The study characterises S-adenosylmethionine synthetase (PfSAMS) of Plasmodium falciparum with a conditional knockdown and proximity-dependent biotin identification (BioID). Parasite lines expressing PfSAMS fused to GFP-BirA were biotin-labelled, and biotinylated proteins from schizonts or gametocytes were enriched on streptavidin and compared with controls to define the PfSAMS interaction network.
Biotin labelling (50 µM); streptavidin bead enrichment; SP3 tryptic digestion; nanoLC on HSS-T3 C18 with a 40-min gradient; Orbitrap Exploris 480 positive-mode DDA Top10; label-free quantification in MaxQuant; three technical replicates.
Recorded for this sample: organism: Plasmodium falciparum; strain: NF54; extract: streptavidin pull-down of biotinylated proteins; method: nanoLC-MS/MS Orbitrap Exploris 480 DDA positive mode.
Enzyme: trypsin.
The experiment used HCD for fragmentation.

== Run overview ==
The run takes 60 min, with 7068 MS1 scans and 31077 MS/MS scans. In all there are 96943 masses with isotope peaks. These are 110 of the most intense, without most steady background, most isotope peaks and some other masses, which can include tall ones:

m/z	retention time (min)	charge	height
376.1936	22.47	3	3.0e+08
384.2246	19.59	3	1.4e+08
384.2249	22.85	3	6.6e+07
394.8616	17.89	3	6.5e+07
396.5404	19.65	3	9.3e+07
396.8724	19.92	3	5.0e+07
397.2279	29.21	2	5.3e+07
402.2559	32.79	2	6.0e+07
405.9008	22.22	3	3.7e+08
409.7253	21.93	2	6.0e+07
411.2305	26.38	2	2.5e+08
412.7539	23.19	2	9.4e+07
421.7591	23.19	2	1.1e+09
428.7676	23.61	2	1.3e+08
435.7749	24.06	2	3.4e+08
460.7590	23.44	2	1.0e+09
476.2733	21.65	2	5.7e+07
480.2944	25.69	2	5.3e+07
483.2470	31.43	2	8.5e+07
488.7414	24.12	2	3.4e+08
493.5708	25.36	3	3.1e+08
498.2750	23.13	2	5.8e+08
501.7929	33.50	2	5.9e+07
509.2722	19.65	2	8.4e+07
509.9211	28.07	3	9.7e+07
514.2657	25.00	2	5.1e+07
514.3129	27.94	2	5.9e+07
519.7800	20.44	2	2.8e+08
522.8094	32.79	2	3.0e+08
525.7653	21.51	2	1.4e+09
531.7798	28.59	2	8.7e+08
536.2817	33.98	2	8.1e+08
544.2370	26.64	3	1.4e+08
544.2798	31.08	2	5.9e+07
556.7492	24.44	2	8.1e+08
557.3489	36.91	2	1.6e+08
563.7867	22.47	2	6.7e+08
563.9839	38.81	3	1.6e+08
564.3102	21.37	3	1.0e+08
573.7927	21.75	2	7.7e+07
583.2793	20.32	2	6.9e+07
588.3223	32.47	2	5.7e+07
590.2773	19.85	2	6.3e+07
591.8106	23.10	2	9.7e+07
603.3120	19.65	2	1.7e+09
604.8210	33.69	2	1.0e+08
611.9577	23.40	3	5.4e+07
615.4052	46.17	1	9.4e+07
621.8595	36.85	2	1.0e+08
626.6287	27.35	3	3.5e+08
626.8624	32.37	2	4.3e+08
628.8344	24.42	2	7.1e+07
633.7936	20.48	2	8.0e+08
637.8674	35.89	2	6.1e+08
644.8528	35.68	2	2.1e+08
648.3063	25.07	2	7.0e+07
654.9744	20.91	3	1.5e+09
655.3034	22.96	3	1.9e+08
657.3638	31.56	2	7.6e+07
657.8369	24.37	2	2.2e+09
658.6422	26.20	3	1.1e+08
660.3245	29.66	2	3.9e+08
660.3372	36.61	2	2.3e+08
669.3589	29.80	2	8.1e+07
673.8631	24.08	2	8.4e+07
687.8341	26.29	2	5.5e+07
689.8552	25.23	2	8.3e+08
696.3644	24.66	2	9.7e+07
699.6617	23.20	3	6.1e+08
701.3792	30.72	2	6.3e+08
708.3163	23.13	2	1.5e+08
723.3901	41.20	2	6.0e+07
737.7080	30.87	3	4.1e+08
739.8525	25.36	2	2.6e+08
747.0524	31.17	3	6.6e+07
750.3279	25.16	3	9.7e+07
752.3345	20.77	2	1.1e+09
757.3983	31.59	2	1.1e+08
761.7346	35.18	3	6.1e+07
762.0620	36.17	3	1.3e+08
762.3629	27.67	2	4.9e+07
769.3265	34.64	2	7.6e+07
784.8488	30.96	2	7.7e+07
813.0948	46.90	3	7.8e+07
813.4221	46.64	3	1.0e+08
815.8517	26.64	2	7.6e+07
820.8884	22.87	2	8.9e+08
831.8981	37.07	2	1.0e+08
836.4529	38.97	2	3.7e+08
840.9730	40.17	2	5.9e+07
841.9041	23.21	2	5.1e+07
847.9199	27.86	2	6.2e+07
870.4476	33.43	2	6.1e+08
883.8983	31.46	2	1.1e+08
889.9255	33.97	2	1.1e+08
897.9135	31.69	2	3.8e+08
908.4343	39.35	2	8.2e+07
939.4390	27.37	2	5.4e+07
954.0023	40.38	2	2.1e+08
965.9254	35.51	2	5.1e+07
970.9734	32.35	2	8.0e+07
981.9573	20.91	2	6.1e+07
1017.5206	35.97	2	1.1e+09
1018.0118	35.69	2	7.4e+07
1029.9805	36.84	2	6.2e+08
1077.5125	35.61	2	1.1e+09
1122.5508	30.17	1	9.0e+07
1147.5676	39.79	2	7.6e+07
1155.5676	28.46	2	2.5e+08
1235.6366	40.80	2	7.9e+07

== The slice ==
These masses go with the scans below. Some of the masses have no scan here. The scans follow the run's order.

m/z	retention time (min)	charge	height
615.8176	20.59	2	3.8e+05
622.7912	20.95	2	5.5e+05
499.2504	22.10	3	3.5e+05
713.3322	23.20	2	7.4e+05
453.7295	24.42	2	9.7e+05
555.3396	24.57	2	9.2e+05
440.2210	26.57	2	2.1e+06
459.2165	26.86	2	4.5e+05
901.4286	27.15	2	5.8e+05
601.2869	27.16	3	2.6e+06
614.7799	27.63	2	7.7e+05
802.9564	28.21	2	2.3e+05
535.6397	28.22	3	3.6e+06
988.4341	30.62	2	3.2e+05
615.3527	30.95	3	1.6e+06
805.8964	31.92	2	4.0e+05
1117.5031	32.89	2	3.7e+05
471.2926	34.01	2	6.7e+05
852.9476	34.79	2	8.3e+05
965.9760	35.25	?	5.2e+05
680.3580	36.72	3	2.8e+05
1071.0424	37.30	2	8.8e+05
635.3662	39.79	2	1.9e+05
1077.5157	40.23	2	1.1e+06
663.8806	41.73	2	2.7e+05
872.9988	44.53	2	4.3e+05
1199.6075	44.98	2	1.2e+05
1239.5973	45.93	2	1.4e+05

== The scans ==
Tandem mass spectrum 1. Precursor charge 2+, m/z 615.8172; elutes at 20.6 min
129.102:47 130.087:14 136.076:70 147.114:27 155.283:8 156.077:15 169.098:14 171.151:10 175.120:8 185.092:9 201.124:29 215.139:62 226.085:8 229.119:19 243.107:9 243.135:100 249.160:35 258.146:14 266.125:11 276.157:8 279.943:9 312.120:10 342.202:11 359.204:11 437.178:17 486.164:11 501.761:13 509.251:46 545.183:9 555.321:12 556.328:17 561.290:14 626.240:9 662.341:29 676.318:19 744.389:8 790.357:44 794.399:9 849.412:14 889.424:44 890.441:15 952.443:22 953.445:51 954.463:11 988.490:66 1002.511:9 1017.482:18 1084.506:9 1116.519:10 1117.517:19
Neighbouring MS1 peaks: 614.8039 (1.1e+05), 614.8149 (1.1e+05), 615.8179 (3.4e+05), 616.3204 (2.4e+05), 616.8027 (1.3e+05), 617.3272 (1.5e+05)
Possible identities:
1) IEVVNDGEEVK - almost certain
Fragment assignments:
  129.10 y1-H2O+
  130.09 y1-NH3+
  147.11 y1+
  215.14 a2+
  243.14 b2+
  342.20 b3+
  555.32 b5+
  561.29 y5+
  676.32 y6+
  790.36 y7+
  889.42 y8+
  988.49 y9+
  1084.51 b10+
  1117.52 y10+

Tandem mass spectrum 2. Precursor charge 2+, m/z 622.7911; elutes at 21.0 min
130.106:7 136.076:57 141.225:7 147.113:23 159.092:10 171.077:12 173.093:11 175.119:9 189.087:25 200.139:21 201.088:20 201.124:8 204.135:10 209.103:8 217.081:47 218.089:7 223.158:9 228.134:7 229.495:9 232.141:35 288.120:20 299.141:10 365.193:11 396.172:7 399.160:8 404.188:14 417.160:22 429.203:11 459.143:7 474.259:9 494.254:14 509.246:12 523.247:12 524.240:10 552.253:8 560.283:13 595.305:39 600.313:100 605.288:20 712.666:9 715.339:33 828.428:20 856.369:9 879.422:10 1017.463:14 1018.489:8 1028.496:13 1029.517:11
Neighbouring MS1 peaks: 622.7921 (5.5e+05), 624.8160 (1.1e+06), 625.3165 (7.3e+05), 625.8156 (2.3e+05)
Possible identities:
1) SEAELDPVGN[Deamidated]GR - almost certain
Fragment assignments:
  173.09 internal EA-CO
  175.12 y1+
  189.09 a2+
  201.09 internal EA
  217.08 b2+
  232.14 y2+
  288.12 b3+
  404.19 y4+
  417.16 b4+
  600.31 y6+
  715.34 y7+
  828.43 y8+
  1028.50 y10+

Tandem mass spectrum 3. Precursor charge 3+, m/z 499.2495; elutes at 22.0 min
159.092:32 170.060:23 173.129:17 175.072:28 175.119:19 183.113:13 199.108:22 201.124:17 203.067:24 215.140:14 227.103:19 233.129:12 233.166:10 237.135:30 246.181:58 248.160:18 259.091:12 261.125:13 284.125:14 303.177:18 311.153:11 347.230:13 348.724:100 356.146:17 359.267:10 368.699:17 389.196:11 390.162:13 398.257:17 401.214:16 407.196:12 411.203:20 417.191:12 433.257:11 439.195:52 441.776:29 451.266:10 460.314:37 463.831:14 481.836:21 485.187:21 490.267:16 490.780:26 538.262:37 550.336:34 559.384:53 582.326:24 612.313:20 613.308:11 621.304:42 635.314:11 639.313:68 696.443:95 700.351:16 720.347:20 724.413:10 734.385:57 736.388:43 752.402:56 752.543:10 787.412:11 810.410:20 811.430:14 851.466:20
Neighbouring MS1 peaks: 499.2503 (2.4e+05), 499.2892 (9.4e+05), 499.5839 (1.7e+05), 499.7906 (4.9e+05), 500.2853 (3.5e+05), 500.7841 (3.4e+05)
Possible identities:
1) PEEEFKPYEVTK - more likely than not
Fragment assignments:
  199.11 a2+
  227.10 b2+
  248.16 y2+
  347.23 y3+
  356.15 b3+
  368.70 y6++
  485.19 b4+
  635.31 y10++
  736.39 y6+

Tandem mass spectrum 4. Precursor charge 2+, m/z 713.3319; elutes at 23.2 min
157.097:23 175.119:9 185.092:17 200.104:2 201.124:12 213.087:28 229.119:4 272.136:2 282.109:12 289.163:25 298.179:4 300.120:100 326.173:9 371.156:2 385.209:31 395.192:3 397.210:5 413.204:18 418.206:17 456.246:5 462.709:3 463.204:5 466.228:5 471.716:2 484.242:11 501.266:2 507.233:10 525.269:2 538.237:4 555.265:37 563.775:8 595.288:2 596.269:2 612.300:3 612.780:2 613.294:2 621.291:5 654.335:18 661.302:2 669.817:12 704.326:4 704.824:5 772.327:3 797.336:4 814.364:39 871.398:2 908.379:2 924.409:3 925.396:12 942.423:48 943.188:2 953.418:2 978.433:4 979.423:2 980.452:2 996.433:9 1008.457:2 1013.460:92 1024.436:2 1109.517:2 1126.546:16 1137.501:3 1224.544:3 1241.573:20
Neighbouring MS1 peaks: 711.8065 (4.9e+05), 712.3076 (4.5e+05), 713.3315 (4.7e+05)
Possible identities:
1) SPDIAQC[Carbamidomethyl]VHENR - almost certain
Fragment assignments:
  157.10 a2+
  175.12 y1+
  185.09 b2+
  200.10 internal AQ
  201.12 internal DI-CO
  213.09 internal PD
  229.12 internal DI
  272.14 y2-NH3+
  282.11 b3-H2O+
  289.16 y2+
  300.12 b3+
  326.17 internal PDI
  385.21 a4+
  395.19 b4-H2O+
  397.21 internal PDIA
  413.20 b4+
  418.21 y3+
  456.25 a5+
  462.71 y7-H2O++
  463.20 y7-NH3++
  466.23 b5-H2O+
  471.72 y7++
  484.24 b5+
  507.23 y8++
  525.27 internal PDIAQ
  538.24 y4-NH3+
  555.27 y4+
  563.78 y9++
  612.30 b6+
  612.78 y10-NH3++
  621.29 y10++
  654.34 y5+
  661.30 y11-NH3++
  669.82 y11++
  704.33 parent-H2O++
  704.82 parent-NH3++
  772.33 b7+
  797.34 y6-NH3+
  814.36 y6+
  871.40 b8+
  924.41 y7-H2O+
  925.40 y7-NH3+
  942.42 y7+
  996.43 y8-NH3+
  1008.46 b9+
  1013.46 y8+
  1109.52 y9-NH3+
  1126.55 y9+
  1137.50 b10+
  1224.54 y10-NH3+
  1241.57 y10+

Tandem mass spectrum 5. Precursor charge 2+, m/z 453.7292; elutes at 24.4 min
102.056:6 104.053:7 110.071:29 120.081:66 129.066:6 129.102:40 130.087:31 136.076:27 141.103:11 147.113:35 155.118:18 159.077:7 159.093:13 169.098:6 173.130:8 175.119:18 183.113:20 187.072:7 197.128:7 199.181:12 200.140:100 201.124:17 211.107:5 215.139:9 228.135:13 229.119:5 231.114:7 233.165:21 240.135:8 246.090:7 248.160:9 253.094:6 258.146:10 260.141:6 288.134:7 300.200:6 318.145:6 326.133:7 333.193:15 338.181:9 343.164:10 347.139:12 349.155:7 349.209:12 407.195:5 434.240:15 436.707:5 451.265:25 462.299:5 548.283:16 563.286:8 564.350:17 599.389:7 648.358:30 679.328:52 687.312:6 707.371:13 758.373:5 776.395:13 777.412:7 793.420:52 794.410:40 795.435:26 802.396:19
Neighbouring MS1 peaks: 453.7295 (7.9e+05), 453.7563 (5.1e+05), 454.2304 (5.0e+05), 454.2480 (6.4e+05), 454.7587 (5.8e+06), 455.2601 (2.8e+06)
Possible identities:
1) NIMNTWK - almost certain
Fragment assignments:
  104.05 imm. M
  129.10 y1-H2O+
  130.09 y1-NH3+
  147.11 y1+
  159.09 imm. W
  200.14 a2+
  211.11 b2-NH3+
  228.14 b2+
  333.19 y2+
  347.14 internal MNT
  434.24 y3+
  548.28 y4+
  679.33 y5+

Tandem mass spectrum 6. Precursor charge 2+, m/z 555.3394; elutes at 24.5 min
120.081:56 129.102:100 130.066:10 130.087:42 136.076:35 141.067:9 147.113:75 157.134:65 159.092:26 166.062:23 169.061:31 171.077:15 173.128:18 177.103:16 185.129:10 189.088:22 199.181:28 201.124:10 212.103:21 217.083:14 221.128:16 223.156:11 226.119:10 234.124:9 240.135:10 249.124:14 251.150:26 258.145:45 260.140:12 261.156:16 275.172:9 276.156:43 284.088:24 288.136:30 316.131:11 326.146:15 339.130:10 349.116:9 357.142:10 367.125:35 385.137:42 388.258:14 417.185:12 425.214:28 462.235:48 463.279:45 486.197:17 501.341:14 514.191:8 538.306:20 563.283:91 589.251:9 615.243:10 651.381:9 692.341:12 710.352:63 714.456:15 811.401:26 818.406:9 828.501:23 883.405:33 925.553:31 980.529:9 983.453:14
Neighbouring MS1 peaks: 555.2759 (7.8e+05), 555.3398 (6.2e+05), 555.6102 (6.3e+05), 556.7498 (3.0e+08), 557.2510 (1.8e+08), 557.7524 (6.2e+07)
Possible identities:
1) AIPNNVIIQK - almost certain
Fragment assignments:
  129.10 y1-H2O+
  130.09 y1-NH3+
  147.11 y1+
  157.13 a2+
  185.13 b2+
  258.15 y2-NH3+
  275.17 y2+
  326.15 internal PNN
  388.26 y3+
  425.21 internal PNNV
  463.28 y8++
  501.34 y4+
  651.38 internal PNNVII
  714.46 y6+
  828.50 y7+
  925.55 y8+

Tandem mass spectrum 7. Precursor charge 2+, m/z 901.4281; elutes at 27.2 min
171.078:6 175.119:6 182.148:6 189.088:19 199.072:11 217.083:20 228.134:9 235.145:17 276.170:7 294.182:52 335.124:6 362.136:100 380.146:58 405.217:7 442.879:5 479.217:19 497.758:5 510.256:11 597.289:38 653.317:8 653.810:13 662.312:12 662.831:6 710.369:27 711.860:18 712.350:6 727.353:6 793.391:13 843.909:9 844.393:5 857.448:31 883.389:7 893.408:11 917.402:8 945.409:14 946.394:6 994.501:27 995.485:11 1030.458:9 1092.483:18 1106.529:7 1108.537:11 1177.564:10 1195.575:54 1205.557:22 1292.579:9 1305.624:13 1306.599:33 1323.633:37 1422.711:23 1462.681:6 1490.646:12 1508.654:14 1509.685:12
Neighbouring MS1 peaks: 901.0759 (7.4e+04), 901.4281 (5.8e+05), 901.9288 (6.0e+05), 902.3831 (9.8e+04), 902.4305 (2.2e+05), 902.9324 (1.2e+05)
Possible identities:
1) DTYVQSNHFISSEFK - almost certain
Fragment assignments:
  189.09 a2+
  199.07 b2-H2O+
  217.08 b2+
  228.13 internal VQ
  276.17 y2-H2O+
  294.18 y2+
  362.14 b3-H2O+
  380.15 b3+
  405.22 y3-H2O+
  479.22 b4+
  497.76 y8++
  510.26 y4+
  597.29 y5+
  653.32 y11-H2O++
  653.81 y11-NH3++
  662.31 y11++
  710.37 y6+
  711.86 y12++
  793.39 y13++
  843.91 y14++
  857.45 y7+
  945.41 b8+
  994.50 y8+
  1092.48 b9+
  1108.54 y9+
  1177.56 y10-H2O+
  1195.58 y10+
  1205.56 b10+
  1292.58 b11+
  1305.62 y11-H2O+
  1306.60 y11-NH3+
  1323.63 y11+
  1422.71 y12+
  1490.65 b13-H2O+
  1508.65 b13+

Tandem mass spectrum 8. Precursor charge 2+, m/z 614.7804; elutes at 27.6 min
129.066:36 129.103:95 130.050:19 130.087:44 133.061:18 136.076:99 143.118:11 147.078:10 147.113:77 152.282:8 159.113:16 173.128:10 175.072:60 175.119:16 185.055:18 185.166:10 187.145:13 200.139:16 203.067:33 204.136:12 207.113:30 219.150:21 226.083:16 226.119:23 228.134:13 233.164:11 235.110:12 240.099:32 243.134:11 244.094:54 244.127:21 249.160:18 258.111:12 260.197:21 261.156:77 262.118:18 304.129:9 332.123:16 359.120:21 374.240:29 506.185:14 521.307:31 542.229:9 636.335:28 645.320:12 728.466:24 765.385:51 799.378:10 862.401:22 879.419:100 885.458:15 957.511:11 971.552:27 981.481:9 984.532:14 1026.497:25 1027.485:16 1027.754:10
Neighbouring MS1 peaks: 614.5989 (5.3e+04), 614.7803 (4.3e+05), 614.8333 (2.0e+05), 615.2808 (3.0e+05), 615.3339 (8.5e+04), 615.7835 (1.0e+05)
Possible identities:
1) DSFNEDFLNK - almost certain
Fragment assignments:
  129.10 y1-H2O+
  130.09 y1-NH3+
  147.11 y1+
  175.07 a2+
  185.06 b2-H2O+
  200.14 internal LN-CO
  203.07 b2+
  207.11 internal SF-CO
  226.08 internal NE-H2O
  228.13 internal LN
  235.11 internal SF
  244.09 internal NE
  244.13 y2-NH3+
  261.16 y2+
  262.12 internal FN
  332.12 b3-H2O+
  359.12 internal NED
  374.24 y3+
  521.31 y4+
  636.34 y5+
  765.39 y6+
  862.40 y7-NH3+
  879.42 y7+
  1026.50 y8+

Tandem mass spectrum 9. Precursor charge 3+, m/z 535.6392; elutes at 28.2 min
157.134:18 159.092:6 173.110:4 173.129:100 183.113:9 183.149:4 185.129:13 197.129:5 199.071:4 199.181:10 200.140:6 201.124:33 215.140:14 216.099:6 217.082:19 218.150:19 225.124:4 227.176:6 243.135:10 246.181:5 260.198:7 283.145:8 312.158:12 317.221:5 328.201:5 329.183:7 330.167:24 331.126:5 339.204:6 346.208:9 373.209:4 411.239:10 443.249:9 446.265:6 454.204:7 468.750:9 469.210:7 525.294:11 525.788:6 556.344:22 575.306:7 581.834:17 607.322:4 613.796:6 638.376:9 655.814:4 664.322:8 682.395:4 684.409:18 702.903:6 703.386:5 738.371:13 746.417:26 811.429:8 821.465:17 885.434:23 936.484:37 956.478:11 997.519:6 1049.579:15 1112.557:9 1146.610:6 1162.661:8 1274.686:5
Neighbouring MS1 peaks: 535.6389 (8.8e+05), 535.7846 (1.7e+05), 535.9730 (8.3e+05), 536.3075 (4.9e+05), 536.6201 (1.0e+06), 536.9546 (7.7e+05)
Possible identities:
1) ISEILLDHGAPIQAK - almost certain
Fragment assignments:
  173.13 a2+
  183.11 b2-H2O+
  199.07 internal SE-H2O
  199.18 internal IL-CO
  200.14 y2-H2O+
  201.12 b2+
  215.14 internal EI-CO
  217.08 internal SE
  218.15 y2+
  225.12 internal EI-H2O
  227.18 internal IL
  243.14 internal EI
  312.16 b3-H2O+
  328.20 y3-H2O+
  329.18 y3-NH3+
  330.17 b3+
  339.20 internal PIQ
  346.21 y3+
  411.24 y8++
  443.25 b4+
  468.75 y9++
  525.29 b10++
  556.34 b5+
  581.83 y11++
  638.38 y12++
  684.41 y7+
  702.90 y13++
  746.42 y14++
  821.47 y8+
  936.48 y9+
  1049.58 b10+
  1146.61 b11+
  1162.66 y11+

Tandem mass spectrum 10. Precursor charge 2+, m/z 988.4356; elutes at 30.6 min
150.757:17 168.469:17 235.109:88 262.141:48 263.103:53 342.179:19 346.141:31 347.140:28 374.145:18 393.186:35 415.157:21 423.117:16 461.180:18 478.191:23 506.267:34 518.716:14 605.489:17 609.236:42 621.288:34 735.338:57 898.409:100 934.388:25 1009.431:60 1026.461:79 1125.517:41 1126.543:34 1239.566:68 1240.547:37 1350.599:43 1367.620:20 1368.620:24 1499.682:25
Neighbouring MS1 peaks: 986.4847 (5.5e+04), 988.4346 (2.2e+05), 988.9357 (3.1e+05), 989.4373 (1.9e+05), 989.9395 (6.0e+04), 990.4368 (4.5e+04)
Possible identities:
1) DFTNMQNVQYNDLMDK - almost certain
Fragment assignments:
  235.11 a2+
  262.14 y2+
  263.10 b2+
  342.18 internal QNV
  346.14 b3-H2O+
  347.14 internal TNM
  393.19 y3+
  478.19 b4+
  506.27 y4+
  609.24 b5+
  621.29 y5+
  735.34 y6+
  898.41 y7+
  1009.43 y8-NH3+
  1026.46 y8+
  1125.52 y9+
  1239.57 y10+
  1350.60 y11-NH3+
  1367.62 y11+
  1368.62 y11+ 13C

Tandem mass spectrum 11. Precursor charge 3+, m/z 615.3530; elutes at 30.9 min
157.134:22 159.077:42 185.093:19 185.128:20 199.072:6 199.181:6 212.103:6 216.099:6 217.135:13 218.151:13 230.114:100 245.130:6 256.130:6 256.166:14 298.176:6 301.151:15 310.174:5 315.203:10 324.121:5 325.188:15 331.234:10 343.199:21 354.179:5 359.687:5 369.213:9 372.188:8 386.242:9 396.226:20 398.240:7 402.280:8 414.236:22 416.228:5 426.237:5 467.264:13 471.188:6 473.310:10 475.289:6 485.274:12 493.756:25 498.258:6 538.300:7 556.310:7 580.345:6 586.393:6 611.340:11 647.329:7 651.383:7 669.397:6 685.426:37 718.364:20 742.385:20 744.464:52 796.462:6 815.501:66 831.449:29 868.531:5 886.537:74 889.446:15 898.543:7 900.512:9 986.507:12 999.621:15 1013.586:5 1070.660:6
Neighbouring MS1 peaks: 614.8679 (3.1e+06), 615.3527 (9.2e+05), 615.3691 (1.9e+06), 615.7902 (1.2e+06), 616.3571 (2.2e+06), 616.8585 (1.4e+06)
Possible identities:
1) GGGPQHLAILSQPINTIK - highly likely
Fragment assignments:
  359.69 b8++
  398.24 y7-H2O++
  416.23 b9++
  475.29 y4+
  647.33 b7+
  685.43 y6+
  718.36 b8+
  796.46 y7-NH3+
  831.45 b9+
  900.51 y8+
Probably mixed in: EDPFMLSTYK, 2+, precursor 615.79. Ions: y2+ 310.17, y4+ 498.26, y5+ 611.34, y6+ 742.39, y7+ 889.45, y8+ 986.51

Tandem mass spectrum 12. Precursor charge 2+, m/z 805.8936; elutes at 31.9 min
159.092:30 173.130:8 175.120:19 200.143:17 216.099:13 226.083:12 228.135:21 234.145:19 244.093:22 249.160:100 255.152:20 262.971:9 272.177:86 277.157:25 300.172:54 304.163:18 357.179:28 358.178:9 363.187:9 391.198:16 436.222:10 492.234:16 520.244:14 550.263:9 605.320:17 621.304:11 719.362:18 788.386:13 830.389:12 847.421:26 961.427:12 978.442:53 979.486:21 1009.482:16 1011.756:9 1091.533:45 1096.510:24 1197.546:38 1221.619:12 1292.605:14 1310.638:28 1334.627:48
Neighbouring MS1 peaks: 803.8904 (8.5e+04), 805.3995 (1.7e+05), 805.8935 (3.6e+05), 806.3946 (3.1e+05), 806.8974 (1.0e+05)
Possible identities:
1) YINELMQNLEESK - almost certain
Fragment assignments:
  216.10 internal NE-CO
  226.08 internal NE-H2O
  228.14 internal IN
  234.15 y2+
  244.09 internal NE
  249.16 a2+
  277.16 b2+
  357.18 internal INE
  363.19 y3+
  391.20 b3+
  492.23 y4+
  520.24 b4+
  605.32 y5+
  719.36 y6+
  830.39 y7-NH3+
  847.42 y7+
  961.43 y8-NH3+
  978.44 y8+
  1091.53 y9+
  1334.63 y11+

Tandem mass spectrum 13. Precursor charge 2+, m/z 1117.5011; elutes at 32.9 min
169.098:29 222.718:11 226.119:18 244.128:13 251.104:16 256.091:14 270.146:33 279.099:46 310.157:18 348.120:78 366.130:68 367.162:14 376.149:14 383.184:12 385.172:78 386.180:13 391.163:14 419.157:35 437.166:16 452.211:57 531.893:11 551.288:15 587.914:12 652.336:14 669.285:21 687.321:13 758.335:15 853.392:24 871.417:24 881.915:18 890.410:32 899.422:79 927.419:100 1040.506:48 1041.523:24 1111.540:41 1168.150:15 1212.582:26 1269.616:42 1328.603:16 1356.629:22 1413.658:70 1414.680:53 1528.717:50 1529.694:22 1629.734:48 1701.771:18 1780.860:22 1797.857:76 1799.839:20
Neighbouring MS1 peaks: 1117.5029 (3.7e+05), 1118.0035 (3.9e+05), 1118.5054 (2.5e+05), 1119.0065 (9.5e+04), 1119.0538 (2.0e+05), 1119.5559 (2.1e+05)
Possible identities:
1) YDSAPATDGSGTALGWT[Phospho]VAWK - highly likely
Fragment assignments:
  169.10 internal AP
  251.10 a2+
  270.15 internal PAT
  279.10 b2+
  348.12 b3-H2O+
  366.13 b3+
  385.17 internal PATD
  419.16 b4-H2O+
  437.17 b4+
  890.41 y17-H2O++
  899.42 y17++
  927.42 y7+
  1040.51 y8+
  1111.54 y9+
  1212.58 y10+
  1269.62 y11+
  1356.63 y12+
  1413.66 y13+
  1528.72 y14+
  1629.73 y15+
  1797.86 y17+

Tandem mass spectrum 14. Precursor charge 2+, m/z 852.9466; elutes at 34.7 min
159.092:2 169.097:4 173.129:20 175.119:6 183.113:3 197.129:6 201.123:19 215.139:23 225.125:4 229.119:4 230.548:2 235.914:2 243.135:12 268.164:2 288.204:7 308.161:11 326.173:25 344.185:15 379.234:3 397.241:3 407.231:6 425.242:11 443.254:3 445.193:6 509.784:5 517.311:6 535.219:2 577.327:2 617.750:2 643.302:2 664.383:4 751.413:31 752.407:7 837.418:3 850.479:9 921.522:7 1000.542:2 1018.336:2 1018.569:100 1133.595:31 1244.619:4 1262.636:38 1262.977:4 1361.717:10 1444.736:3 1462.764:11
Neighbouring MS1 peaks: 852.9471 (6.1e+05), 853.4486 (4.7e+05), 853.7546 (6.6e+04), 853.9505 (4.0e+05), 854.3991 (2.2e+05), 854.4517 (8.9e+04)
Possible identities:
1) EITVEDPAVSFTQLR - almost certain
Fragment assignments:
  169.10 internal PA
  173.13 internal TV-CO
  175.12 y1+
  183.11 internal TV-H2O
  201.12 internal TV
  215.14 a2+
  225.13 b2-H2O+
  229.12 internal VE
  243.14 b2+
  288.20 y2+
  326.17 b3-H2O+
  344.19 b3+
  425.24 b4-H2O+
  443.25 b4+
  445.19 internal TVED
  509.78 y9++
  517.31 y4+
  664.38 y5+
  751.41 y6+
  850.48 y7+
  921.52 y8+
  1000.54 y9-H2O+
  1018.57 y9+
  1133.60 y10+
  1244.62 y11-H2O+
  1262.64 y11+
  1361.72 y12+
  1444.74 y13-H2O+
  1462.76 y13+

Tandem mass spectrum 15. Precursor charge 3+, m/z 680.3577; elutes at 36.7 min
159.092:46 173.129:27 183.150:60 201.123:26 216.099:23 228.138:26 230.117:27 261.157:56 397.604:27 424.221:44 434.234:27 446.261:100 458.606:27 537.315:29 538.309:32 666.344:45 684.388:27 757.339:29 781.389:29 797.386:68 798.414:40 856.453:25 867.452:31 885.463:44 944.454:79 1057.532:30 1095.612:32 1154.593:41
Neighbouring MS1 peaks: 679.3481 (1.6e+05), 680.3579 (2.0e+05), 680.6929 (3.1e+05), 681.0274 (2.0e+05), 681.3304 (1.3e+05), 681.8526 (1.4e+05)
Possible identities:
1) KIEALENSPLFMEIYNK - almost certain
Fragment assignments:
  261.16 y2+
  424.22 y3+
  434.23 b8-H2O++
  666.34 y5+
  684.39 b6+
  797.39 y6+
  867.45 b8-H2O+
  885.46 b8+
  944.45 y7+
  1057.53 y8+
  1095.61 b10+
  1154.59 y9+

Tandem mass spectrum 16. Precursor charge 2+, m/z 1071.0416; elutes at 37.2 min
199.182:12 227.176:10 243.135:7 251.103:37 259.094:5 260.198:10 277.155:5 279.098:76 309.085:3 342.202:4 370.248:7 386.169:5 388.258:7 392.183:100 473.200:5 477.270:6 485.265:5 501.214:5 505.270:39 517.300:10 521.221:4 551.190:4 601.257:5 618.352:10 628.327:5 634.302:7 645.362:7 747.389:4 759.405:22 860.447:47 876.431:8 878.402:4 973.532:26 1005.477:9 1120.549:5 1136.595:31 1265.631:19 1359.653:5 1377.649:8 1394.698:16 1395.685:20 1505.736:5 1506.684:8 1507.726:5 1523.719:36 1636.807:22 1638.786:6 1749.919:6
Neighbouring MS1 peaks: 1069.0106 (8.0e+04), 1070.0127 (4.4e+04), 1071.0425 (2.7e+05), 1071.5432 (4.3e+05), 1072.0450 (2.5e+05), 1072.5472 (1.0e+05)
Possible identities:
1) DYLLLEEEYITNQEQIK - almost certain
Fragment assignments:
  199.18 internal LL-CO
  227.18 internal LL
  243.14 internal LE
  251.10 a2+
  259.09 internal EE
  260.20 y2+
  277.16 internal YL
  279.10 b2+
  370.25 y3-H2O+
  386.17 internal QEQ
  388.26 y3+
  392.18 b3+
  473.20 internal TNQE
  477.27 a4+
  485.27 internal LLEE
  505.27 b4+
  517.30 y4+
  618.35 b5+
  628.33 y5-NH3+
  645.36 y5+
  747.39 b6+
  759.41 y6+
  860.45 y7+
  876.43 b7+
  973.53 y8+
  1005.48 b8+
  1136.60 y9+
  1265.63 y10+
  1377.65 y11-NH3+
  1394.70 y11+
  1505.74 y12-H2O+
  1506.68 y12-NH3+
  1523.72 y12+
  1636.81 y13+
  1749.92 y14+

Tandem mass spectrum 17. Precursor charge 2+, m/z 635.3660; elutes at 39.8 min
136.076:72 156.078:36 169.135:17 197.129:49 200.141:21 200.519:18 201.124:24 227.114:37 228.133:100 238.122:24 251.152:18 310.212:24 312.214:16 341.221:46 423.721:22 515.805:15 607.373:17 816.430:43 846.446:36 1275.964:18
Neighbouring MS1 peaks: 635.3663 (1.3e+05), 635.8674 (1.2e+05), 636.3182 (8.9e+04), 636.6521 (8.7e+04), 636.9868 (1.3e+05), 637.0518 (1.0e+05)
Possible identities:
1) LNLLLYEAIAH - almost certain
Fragment assignments:
  136.08 imm. Y
  156.08 y1+
  200.14 a2+
  227.11 y2+
  228.13 b2+
  341.22 b3+
  816.43 y7+

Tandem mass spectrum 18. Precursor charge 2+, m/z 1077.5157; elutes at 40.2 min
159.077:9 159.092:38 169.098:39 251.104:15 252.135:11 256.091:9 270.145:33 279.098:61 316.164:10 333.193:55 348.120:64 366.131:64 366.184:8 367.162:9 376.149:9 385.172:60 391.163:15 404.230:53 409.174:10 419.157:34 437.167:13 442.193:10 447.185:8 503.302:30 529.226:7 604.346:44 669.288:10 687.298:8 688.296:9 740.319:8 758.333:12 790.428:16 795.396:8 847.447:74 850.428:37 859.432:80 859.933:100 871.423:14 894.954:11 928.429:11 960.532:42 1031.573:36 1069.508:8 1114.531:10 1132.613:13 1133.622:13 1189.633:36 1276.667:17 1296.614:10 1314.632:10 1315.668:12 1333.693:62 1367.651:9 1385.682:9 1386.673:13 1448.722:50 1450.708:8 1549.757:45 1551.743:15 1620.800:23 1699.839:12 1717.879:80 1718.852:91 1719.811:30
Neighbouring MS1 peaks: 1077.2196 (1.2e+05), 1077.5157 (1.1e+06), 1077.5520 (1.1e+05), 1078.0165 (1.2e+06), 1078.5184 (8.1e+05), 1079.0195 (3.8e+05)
Compared with scan 13, this peptide measures about 79.97 Da lighter. Recurring here: scan 13's b2+, b3+ and b4+. Shifted by that mass: scan 13's y7+ to 847.45, y8+ to 960.53, y9+ to 1031.57, y10+ to 1132.61, y11+ to 1189.63.
Possible identities:
1) YDSAPATDGSGTALGWTVAWK - almost certain
Fragment assignments:
  159.08 internal SA
  159.09 imm. W
  169.10 internal AP
  251.10 a2+
  252.14 internal PAT-H2O
  270.15 internal PAT
  279.10 b2+
  316.16 y2-NH3+
  333.19 y2+
  348.12 b3-H2O+
  366.13 b3+
  385.17 internal PATD
  404.23 y3+
  409.17 a4+
  419.16 b4-H2O+
  437.17 b4+
  442.19 internal PATDG
  503.30 y4+
  529.23 internal PATDGS
  604.35 y5+
  688.30 b7-H2O+
  790.43 y6+
  847.45 y7+
  850.43 y17-H2O++
  859.43 y17++
  859.93 y17++ 13C
  894.95 y18++
  960.53 y8+
  1031.57 y9+
  1132.61 y10+
  1133.62 y10+ 13C
  1189.63 y11+
  1276.67 y12+
  1315.67 y13-H2O+
  1333.69 y13+
  1448.72 y14+
  1549.76 y15+
  1620.80 y16+
  1699.84 y17-H2O+

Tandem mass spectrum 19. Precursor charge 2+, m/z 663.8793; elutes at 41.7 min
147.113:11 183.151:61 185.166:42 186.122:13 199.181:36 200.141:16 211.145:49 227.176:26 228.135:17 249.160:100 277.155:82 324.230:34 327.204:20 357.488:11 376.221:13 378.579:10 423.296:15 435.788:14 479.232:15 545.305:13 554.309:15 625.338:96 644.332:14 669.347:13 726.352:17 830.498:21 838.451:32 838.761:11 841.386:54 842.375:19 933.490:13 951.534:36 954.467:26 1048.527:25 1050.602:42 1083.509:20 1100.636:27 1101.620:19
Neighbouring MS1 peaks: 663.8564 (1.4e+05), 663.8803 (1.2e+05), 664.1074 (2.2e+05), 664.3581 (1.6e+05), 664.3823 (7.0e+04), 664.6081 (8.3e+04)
Possible identities:
1) IYVINVPSFFK - almost certain
Fragment assignments:
  147.11 y1+
  249.16 a2+
  277.16 b2+
  327.20 internal VIN
  376.22 b3+
  479.23 internal PSFF
  625.34 y5+
  838.45 y7+
  951.53 y8+
  1050.60 y9+

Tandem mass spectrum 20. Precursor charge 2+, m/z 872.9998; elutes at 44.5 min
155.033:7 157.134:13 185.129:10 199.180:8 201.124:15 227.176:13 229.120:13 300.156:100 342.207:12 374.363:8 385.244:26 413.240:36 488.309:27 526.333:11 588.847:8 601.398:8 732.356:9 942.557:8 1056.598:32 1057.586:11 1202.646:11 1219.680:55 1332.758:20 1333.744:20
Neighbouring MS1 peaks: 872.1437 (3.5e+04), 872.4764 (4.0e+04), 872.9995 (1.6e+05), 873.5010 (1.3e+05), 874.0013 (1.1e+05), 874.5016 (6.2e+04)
Possible identities:
1) LADLLYNNNLIDLIK - almost certain
Fragment assignments:
  157.13 a2+
  185.13 b2+
  199.18 internal LL-CO
  201.12 internal DL-CO
  227.18 internal LL
  229.12 internal DL
  300.16 b3+
  342.21 internal DLL
  385.24 a4+
  413.24 b4+
  488.31 y4+
  526.33 b5+
  601.40 y5+
  942.56 y8+
  1056.60 y9+
  1202.65 y10-NH3+
  1219.68 y10+
  1332.76 y11+

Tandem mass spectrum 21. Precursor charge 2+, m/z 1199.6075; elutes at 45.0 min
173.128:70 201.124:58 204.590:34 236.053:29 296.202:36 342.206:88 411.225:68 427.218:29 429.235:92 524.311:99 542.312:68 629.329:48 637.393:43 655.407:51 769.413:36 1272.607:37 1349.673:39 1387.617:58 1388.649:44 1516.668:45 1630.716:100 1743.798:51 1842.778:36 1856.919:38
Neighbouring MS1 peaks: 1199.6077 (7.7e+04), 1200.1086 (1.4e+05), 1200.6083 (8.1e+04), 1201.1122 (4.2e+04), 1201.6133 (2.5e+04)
Possible identities:
1) SIIVELLKHEEKEADEC[Carbamidomethyl]VEK - about even
Fragment assignments:
  173.13 a2+
  201.12 b2+
  296.20 b3-H2O+
  524.31 b5-H2O+
  542.31 b5+
  637.39 b6-H2O+
  655.41 b6+
  1630.72 y13+
  1743.80 y14+
  1856.92 y15+

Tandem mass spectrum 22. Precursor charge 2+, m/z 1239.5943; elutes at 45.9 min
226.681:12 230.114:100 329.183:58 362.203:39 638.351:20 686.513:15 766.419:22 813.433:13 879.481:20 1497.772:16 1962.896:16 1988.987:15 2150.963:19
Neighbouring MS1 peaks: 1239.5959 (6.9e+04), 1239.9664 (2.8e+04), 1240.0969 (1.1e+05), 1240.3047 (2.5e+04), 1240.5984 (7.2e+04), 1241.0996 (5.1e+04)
Possible identities:
1) TQVYFDDLMEEDILQYINTK - highly likely
Fragment assignments:
  230.11 b2+
  329.18 b3+
  362.20 y3+
  638.35 y5+
  766.42 y6+

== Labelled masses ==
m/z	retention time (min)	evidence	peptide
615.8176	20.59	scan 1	IEVVNDGEEVK
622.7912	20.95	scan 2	SEAELDPVGN[Deamidated]GR
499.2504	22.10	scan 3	PEEEFKPYEVTK (uncertain)
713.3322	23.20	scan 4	SPDIAQC[Carbamidomethyl]VHENR
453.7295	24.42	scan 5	NIMNTWK
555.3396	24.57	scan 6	AIPNNVIIQK
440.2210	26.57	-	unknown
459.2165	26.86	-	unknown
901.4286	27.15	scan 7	DTYVQSNHFISSEFK
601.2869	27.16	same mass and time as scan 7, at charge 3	DTYVQSNHFISSEFK
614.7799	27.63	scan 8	DSFNEDFLNK
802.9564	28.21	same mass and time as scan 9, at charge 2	ISEILLDHGAPIQAK
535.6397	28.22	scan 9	ISEILLDHGAPIQAK
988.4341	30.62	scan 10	DFTNMQNVQYNDLMDK
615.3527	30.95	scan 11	GGGPQHLAILSQPINTIK
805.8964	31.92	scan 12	YINELMQNLEESK
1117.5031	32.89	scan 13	YDSAPATDGSGTALGWT[Phospho]VAWK
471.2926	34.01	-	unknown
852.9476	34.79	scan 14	EITVEDPAVSFTQLR
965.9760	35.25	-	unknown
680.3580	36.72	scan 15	KIEALENSPLFMEIYNK
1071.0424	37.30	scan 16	DYLLLEEEYITNQEQIK
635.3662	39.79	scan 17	LNLLLYEAIAH
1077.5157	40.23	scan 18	YDSAPATDGSGTALGWTVAWK
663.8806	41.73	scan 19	IYVINVPSFFK
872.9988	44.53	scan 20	LADLLYNNNLIDLIK
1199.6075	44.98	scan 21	SIIVELLKHEEKEADEC[Carbamidomethyl]VEK (only a guess)
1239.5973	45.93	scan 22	TQVYFDDLMEEDILQYINTK